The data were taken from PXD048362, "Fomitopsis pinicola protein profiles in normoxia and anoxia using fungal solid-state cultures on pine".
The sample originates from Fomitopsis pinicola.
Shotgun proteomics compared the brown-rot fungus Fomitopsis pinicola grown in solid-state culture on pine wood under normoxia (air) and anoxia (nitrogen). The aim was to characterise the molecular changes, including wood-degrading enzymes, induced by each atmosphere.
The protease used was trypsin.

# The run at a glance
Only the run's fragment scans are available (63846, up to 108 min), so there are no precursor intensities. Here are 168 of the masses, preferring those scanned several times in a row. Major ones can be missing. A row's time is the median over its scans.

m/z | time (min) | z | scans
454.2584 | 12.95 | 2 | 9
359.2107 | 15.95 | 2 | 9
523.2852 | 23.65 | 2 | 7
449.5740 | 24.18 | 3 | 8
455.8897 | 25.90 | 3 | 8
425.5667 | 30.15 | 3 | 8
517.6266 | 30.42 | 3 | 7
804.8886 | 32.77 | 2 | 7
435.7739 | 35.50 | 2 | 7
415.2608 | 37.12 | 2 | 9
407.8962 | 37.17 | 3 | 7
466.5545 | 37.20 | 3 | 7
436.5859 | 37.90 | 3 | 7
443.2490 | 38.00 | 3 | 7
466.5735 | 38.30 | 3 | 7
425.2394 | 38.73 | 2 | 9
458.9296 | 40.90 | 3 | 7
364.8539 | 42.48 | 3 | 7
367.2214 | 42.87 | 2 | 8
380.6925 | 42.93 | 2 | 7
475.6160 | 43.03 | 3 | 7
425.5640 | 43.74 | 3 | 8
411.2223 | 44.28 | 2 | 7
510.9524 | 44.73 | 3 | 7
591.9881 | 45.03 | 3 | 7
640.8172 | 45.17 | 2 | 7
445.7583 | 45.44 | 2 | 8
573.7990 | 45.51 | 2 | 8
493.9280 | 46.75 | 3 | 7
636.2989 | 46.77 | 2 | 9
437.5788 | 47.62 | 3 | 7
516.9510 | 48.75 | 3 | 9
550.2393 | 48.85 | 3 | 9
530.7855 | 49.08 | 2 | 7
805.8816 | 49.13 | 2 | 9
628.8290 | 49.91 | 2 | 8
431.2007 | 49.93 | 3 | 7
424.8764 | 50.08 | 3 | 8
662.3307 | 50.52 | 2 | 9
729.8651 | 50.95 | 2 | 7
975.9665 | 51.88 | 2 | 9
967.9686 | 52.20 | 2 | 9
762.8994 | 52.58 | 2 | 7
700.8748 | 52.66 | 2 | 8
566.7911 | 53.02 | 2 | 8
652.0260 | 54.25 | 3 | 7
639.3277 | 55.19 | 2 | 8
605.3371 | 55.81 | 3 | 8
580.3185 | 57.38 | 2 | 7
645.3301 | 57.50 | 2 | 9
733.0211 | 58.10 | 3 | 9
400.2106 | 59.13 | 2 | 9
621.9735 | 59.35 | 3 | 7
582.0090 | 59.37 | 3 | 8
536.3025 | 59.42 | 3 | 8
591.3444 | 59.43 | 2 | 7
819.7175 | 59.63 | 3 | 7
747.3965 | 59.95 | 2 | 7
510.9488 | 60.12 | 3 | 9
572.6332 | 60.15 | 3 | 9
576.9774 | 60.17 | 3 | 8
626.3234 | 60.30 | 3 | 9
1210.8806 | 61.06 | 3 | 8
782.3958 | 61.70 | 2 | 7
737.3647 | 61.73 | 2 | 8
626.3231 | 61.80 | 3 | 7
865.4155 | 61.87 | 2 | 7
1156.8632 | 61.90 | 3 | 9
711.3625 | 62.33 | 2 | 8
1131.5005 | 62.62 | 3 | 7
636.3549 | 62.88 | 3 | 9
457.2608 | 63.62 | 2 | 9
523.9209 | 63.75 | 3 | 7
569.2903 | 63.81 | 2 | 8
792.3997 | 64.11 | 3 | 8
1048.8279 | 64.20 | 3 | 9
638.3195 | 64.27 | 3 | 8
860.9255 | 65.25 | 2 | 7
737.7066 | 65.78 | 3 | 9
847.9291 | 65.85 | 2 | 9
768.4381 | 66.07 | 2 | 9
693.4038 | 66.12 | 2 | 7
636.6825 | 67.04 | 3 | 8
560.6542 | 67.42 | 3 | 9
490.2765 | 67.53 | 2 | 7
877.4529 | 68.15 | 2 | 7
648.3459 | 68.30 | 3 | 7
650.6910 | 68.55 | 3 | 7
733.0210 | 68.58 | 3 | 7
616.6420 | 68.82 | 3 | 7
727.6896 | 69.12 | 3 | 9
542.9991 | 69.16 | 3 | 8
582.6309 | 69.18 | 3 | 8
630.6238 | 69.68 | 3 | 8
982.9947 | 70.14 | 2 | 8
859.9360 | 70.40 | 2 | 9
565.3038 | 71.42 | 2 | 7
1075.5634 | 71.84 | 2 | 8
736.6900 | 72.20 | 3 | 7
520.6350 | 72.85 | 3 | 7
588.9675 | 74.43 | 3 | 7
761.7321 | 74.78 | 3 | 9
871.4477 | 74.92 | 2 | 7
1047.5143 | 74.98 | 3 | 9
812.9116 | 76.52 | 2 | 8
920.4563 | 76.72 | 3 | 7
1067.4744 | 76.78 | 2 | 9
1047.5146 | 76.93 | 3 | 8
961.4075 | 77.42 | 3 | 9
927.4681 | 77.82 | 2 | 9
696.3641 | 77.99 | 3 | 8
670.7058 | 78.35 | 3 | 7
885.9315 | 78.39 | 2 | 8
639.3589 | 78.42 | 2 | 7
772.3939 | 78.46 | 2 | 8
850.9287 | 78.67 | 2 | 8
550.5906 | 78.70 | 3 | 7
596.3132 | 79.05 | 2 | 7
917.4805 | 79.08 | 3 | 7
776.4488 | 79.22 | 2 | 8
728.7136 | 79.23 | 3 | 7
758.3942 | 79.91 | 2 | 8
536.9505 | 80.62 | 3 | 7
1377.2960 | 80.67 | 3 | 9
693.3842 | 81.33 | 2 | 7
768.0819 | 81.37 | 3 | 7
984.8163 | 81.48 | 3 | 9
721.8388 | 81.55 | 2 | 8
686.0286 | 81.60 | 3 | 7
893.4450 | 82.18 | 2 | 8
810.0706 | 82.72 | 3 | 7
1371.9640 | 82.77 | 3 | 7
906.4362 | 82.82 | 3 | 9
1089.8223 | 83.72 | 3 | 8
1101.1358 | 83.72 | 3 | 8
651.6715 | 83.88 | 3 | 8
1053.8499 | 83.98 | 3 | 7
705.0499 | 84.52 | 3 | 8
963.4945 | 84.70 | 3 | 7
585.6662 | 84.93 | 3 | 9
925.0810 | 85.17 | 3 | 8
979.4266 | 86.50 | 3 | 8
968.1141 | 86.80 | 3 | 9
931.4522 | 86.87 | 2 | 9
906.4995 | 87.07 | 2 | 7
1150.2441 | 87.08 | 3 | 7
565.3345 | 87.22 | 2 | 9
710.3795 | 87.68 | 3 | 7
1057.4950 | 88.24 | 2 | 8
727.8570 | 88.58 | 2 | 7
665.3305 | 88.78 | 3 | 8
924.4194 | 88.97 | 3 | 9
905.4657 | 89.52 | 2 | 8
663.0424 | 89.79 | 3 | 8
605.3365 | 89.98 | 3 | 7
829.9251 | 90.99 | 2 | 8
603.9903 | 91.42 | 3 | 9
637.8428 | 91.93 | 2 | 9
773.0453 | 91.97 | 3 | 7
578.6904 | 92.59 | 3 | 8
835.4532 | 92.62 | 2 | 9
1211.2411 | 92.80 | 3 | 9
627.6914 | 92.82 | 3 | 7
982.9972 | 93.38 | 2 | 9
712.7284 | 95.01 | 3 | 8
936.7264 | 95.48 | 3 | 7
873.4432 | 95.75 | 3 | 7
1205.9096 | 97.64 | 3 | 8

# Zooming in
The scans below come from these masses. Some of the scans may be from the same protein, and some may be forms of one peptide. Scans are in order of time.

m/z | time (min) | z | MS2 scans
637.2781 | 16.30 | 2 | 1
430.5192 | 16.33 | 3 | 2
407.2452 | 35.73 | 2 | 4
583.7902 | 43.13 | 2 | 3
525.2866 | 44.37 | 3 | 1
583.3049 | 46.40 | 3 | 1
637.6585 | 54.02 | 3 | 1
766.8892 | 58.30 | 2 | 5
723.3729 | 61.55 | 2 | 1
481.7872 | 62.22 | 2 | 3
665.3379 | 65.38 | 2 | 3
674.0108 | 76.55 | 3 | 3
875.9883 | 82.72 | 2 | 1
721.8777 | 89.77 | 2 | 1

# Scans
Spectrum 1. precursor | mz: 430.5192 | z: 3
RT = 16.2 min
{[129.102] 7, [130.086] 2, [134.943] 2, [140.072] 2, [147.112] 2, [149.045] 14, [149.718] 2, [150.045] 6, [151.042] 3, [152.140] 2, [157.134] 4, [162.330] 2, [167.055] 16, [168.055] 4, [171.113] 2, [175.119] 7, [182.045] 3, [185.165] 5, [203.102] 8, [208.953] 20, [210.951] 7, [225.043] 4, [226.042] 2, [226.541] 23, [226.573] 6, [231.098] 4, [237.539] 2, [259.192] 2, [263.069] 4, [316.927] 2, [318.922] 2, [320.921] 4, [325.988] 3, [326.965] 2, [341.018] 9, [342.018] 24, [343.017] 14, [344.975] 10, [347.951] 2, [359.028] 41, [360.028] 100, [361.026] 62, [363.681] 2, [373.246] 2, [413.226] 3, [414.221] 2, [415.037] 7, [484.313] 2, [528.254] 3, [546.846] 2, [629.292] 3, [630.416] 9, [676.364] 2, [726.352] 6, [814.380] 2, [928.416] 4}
Candidate sequences: {"VDM[+15.9949]DSPTDTHR": "probable, 90%"}
Peaks accounted for: 175.119 = y1; 413.226 = y3; 528.254 = y4; 629.292 = y5; 726.352 = y6; 363.681 = y6²⁺; 928.416 = y8

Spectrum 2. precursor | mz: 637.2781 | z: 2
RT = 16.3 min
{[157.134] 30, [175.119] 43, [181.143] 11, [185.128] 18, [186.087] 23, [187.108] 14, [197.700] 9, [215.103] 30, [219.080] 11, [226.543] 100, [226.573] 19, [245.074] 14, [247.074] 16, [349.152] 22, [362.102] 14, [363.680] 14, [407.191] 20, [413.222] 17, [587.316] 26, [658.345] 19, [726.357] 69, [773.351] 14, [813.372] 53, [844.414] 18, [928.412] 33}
Compared with scan 1, the neutral mass is about 15.99 Da lighter. Recurring here: scan 1's y1, y3, y6, y6²⁺ and y8.
Candidate sequences: {"VDMDSPTDTHR": "confident, 99%"}
Peaks accounted for: 175.119 = y1; 413.222 = y3; 726.357 = y6; 363.680 = y6²⁺; 813.372 = y7; 407.191 = y7²⁺; 928.412 = y8; 215.103 = b2; 187.108 = a2; 219.080 = int. DM-CO; 247.074 = int. DM; 362.102 = int. DMD

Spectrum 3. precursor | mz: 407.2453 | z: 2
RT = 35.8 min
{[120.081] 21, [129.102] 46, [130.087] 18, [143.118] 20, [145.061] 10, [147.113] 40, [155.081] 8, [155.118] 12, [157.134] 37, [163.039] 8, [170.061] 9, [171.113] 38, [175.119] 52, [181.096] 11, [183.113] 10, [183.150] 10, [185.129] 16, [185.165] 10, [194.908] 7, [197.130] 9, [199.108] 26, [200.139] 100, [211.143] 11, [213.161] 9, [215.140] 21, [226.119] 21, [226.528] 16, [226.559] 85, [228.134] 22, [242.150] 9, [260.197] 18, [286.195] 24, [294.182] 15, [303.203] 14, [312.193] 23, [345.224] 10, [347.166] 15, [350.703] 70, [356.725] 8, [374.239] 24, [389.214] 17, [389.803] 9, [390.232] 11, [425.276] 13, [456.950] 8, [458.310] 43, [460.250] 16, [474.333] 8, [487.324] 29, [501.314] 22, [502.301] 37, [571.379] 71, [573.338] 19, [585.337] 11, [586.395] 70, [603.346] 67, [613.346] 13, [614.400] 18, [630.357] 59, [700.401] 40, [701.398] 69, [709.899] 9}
Candidate sequences: {"IPTLVDR": "probable, 95%"}
Peaks accounted for: 175.119 = y1; 389.214 = y3; 502.301 = y4; 603.346 = y5; 700.401 = y6; 350.703 = y6²⁺; 211.143 = b2; 312.193 = b3; 425.276 = b4; 585.337 = y5-H2O; 294.182 = b3-H2O; 183.150 = a2
Likely also present: NIVLAGVK [z=2] - 147.113 = y1; 228.134 = b2; 303.203 = y3; 374.239 = y4; 487.324 = y5; 586.395 = y6

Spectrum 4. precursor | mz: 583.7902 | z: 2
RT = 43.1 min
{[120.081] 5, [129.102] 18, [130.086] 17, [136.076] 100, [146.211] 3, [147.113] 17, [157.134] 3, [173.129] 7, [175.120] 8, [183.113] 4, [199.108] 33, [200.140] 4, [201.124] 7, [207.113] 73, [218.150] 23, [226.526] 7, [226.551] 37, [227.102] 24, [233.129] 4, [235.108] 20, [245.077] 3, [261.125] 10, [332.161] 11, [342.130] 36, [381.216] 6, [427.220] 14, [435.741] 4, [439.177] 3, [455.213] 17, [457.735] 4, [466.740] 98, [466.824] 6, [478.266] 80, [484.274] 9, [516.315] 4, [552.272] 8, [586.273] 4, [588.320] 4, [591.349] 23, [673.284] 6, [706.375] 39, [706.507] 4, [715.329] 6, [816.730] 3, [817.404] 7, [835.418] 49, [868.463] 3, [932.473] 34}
Candidate sequences: {"YAPEDIPYAK": "likely, 65%", "YAPEDLPYAK": "unlikely, 30%"}
Mass alone cannot separate the I and L versions.
Peaks accounted for (top candidate): 147.113 = y1; 218.150 = y2; 381.216 = y3; 478.266 = y4; 591.349 = y5; 706.375 = y6; 835.418 = y7; 932.473 = y8; 466.740 = y8²⁺; 235.108 = b2; 332.161 = b3; 129.102 = y1-H2O; 130.086 = y1-NH3; 200.140 = y2-H2O; 201.124 = y2-NH3; 817.404 = y7-H2O; 457.735 = y8-H2O²⁺; 207.113 = a2; 199.108 = int. PE-CO; 227.102 = int. PE; 233.129 = int. PY-CO; 245.077 = int. ED; 261.125 = int. PY; 342.130 = int. PED; 455.213 = int. PEDI; 715.329 = int. PEDIPY; 136.076 = imm. Y

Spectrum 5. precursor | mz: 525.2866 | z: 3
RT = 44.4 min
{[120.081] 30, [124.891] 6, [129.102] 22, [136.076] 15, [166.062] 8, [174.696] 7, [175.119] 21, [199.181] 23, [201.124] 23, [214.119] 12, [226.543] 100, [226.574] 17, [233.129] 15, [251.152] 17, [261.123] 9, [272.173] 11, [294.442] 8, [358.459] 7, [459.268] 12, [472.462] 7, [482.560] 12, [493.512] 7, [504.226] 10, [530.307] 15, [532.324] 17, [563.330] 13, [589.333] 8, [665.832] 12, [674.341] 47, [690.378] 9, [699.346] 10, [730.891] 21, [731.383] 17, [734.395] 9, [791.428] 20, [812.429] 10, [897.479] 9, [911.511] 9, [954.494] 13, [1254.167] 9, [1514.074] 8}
Candidate sequences: {"LLEDRNVGFANAVR": "confident, 99%"}
Peaks accounted for: 175.119 = y1; 459.268 = y4; 530.307 = y5; 734.395 = y7; 674.341 = y12²⁺; 730.891 = y13²⁺; 897.479 = b8; 665.832 = y12-NH3²⁺; 199.181 = a2; 120.081 = imm. F

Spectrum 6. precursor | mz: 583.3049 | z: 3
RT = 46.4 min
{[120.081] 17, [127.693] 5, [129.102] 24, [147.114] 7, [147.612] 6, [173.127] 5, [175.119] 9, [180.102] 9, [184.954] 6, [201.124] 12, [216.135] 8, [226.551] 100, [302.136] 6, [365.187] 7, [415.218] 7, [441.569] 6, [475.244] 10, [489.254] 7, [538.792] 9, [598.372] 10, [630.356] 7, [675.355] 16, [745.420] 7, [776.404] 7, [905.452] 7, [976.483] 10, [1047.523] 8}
Candidate sequences: {"SKSDVLAAAETSLYHR": "confident, 99%"}
Peaks accounted for: 175.119 = y1; 475.244 = y3; 675.355 = y5; 776.404 = y6; 905.452 = y7; 976.483 = y8; 1047.523 = y9; 216.135 = b2; 630.356 = b6; 302.136 = int. SDV; 415.218 = int. SDVL

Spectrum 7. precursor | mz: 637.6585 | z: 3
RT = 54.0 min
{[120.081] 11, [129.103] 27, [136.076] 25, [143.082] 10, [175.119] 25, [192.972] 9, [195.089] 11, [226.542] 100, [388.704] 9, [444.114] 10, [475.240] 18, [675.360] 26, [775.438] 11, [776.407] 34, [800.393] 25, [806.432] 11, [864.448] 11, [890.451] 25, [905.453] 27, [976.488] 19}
Compared with scan 6, this peptide measures about 163.06 Da heavier. Recurring here: that scan's y1, y3, y5, y6, y7 and y8.
Candidate sequences: {"YSKSDVLAAAETSLYHR": "confident, 99%"}
Peaks accounted for: 175.119 = y1; 475.240 = y3; 675.360 = y5; 776.407 = y6; 388.704 = y6²⁺; 905.453 = y7; 976.488 = y8; 864.448 = b8; 800.393 = b15²⁺; 143.082 = int. AA; 136.076 = imm. Y

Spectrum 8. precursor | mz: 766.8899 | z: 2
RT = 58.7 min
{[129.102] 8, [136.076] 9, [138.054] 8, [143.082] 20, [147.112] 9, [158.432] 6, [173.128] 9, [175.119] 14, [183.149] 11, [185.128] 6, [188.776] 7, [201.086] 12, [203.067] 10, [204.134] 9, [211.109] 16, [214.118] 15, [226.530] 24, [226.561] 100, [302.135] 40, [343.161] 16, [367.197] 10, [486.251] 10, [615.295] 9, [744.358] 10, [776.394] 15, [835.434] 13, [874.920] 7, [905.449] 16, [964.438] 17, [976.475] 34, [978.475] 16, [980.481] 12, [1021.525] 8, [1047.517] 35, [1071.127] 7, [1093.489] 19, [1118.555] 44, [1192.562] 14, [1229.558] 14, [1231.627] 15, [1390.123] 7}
Against scan 6, this peptide measures about 215.13 Da lighter. The peaks in common include scan 6's y1, y6, y7, y8 and y9.
Candidate sequences: {"SDVLAAAETSLYHR": "confident, 99%"}
Peaks accounted for: 175.119 = y1; 776.394 = y6; 905.449 = y7; 976.475 = y8; 1047.517 = y9; 1118.555 = y10; 1231.627 = y11; 203.067 = b2; 302.135 = b3; 486.251 = b5; 214.118 = int. AAA; 343.161 = int. AAAE; 136.076 = imm. Y

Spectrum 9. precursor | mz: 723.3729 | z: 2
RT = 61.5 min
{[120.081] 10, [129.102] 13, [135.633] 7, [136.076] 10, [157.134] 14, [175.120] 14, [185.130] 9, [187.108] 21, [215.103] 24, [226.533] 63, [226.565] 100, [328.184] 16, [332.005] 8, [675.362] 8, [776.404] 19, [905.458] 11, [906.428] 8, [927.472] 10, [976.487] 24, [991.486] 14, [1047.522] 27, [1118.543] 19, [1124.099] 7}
Relative to scan 8, this peptide measures about 87.03 Da lighter. Recurring here: scan 8's y1, y6, y7, y8, y9 and y10. Moved by the same mass: that scan's b3 to 215.103 (b2 here).
Candidate sequences: {"DVLAAAETSLYHR": "confident, 99%"}
Peaks accounted for: 175.120 = y1; 675.362 = y5; 776.404 = y6; 905.458 = y7; 976.487 = y8; 1047.522 = y9; 1118.543 = y10; 215.103 = b2; 328.184 = b3; 187.108 = a2; 157.134 = int. LA-CO; 185.130 = int. LA; 136.076 = imm. Y

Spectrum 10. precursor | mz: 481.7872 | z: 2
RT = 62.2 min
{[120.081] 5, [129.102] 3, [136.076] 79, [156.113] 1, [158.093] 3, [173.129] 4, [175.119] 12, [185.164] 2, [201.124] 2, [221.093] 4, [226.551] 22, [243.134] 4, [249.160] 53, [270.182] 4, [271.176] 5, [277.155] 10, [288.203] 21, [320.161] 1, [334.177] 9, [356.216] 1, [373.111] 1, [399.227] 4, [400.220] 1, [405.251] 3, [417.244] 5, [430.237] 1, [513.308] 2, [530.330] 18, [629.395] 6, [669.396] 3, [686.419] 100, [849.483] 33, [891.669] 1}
Candidate sequences: {"LYGVLEIR": "confident, 99%"}
Peaks accounted for: 175.119 = y1; 288.203 = y2; 417.244 = y3; 530.330 = y4; 629.395 = y5; 686.419 = y6; 849.483 = y7; 277.155 = b2; 334.177 = b3; 158.093 = y1-NH3; 271.176 = y2-NH3; 400.220 = y3-NH3; 513.308 = y4-NH3; 669.396 = y6-NH3; 249.160 = a2; 221.093 = int. YG; 243.134 = int. LE; 270.182 = int. GVL; 320.161 = int. YGV; 356.216 = int. LEI; 399.227 = int. GVLE; 136.076 = imm. Y

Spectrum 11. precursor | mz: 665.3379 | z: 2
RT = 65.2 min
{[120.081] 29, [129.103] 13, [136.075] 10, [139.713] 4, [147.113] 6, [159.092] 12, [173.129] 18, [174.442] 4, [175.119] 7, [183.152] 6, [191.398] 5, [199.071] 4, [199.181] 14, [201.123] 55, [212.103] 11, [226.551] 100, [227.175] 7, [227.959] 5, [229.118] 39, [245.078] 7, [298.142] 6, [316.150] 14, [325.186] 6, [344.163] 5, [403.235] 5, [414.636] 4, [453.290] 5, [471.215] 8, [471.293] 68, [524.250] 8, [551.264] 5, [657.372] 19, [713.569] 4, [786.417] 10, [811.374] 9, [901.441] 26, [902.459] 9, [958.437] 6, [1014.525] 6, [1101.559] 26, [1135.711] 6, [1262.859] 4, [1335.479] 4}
Candidate sequences: {"VESLDEWPNLK": "confident, 99%"}
Peaks accounted for: 147.113 = y1; 471.293 = y4; 657.372 = y5; 786.417 = y6; 901.441 = y7; 1014.525 = y8; 1101.559 = y9; 229.118 = b2; 316.150 = b3; 129.103 = y1-H2O; 298.142 = b3-H2O; 201.123 = a2; 212.103 = int. PN; 245.078 = int. DE; 325.186 = int. PNL; 159.092 = imm. W

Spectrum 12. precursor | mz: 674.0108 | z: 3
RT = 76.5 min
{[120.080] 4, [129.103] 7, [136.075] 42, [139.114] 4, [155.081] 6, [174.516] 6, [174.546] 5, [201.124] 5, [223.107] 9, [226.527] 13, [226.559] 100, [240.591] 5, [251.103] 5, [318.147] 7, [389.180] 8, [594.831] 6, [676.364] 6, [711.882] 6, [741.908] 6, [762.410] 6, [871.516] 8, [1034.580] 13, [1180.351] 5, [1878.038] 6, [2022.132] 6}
Candidate sequences: {"HLSHLIGLYPGYAITSYD": "probable, 90%"}
Peaks accounted for: 871.516 = b8; 1034.580 = b9; 594.831 = b11²⁺; 676.364 = b12²⁺; 711.882 = b13²⁺; 318.147 = int. YPG; 389.180 = int. PGYA; 136.075 = imm. Y

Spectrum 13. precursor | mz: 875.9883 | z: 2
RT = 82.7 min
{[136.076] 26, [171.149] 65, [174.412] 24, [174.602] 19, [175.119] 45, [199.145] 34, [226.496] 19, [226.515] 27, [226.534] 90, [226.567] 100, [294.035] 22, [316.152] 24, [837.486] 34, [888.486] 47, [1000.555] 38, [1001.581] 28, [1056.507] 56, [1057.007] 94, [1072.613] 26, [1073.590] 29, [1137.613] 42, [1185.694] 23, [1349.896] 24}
Candidate sequences: {"ITTYSLAILNAGSTLGR": "probable, 90%"}
Peaks accounted for: 175.119 = y1; 888.486 = y9; 1001.581 = y10; 1072.613 = y11; 1185.694 = y12; 1073.590 = b10-NH3; 136.076 = imm. Y

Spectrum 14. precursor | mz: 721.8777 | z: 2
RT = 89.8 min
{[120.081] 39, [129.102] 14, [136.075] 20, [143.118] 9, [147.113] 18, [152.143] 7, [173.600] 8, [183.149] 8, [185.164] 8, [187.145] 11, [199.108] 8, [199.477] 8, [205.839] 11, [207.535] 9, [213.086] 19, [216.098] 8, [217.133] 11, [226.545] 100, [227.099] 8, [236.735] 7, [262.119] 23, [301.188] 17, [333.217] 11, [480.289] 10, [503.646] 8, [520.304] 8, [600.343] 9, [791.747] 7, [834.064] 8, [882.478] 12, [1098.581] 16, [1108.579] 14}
Candidate sequences: not identified

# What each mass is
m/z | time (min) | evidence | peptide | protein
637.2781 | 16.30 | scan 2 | VDMDSPTDTHR | Uncharacterized protein (S8F960)
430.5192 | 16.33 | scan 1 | VDM[+15.9949]DSPTDTHR | Uncharacterized protein (S8F960)
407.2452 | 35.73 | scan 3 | IPTLVDR | Glutathione S-transferase C-terminal-like protein (S8FX65)
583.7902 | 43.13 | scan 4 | YAPEDIPYAK (I or L uncertain) | Glutathione S-transferase C-terminal-like protein (S8FX65)
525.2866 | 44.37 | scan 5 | LLEDRNVGFANAVR | Major facilitator superfamily (MFS) profile domain-containing protein (S8FUK4)
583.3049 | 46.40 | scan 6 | SKSDVLAAAETSLYHR | Uncharacterized protein (S8F960)
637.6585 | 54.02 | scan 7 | YSKSDVLAAAETSLYHR | Uncharacterized protein (S8F960)
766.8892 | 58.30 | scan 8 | SDVLAAAETSLYHR | Uncharacterized protein (S8F960)
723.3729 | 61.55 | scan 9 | DVLAAAETSLYHR | Uncharacterized protein (S8F960)
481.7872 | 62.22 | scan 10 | LYGVLEIR | Glutathione S-transferase C-terminal-like protein (S8FX65)
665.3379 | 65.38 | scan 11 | VESLDEWPNLK | Glutathione S-transferase C-terminal-like protein (S8FX65)
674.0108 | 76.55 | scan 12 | HLSHLIGLYPGYAITSYD | Uncharacterized protein (S8F960)
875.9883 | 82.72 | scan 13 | ITTYSLAILNAGSTLGR | Major facilitator superfamily (MFS) profile domain-containing protein (S8FUK4)
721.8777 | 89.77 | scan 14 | unassigned | -

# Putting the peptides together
- Scans 1, 2, 6, 7, 8, 9 and 12: 6 peptides of Uncharacterized protein (FOMPIDRAFT_124342, S8F960, Fomitopsis schrenkii). These scans cover residues 620-648 and 659-675 of its 842 residues.
- Scans 3, 4, 10 and 11: 4 peptides of Glutathione S-transferase C-terminal-like protein (FOMPIDRAFT_161269, S8FX65, Fomitopsis schrenkii). These scans cover residues 63-69, 134-143, 153-160 and 195-205 of its 224 residues.
- Scans 5 and 13: 2 peptides of Major facilitator superfamily (MFS) profile domain-containing protein (FOMPIDRAFT_1015692, S8FUK4, Fomitopsis schrenkii). These scans cover residues 226-239 and 325-341 of its 484 residues.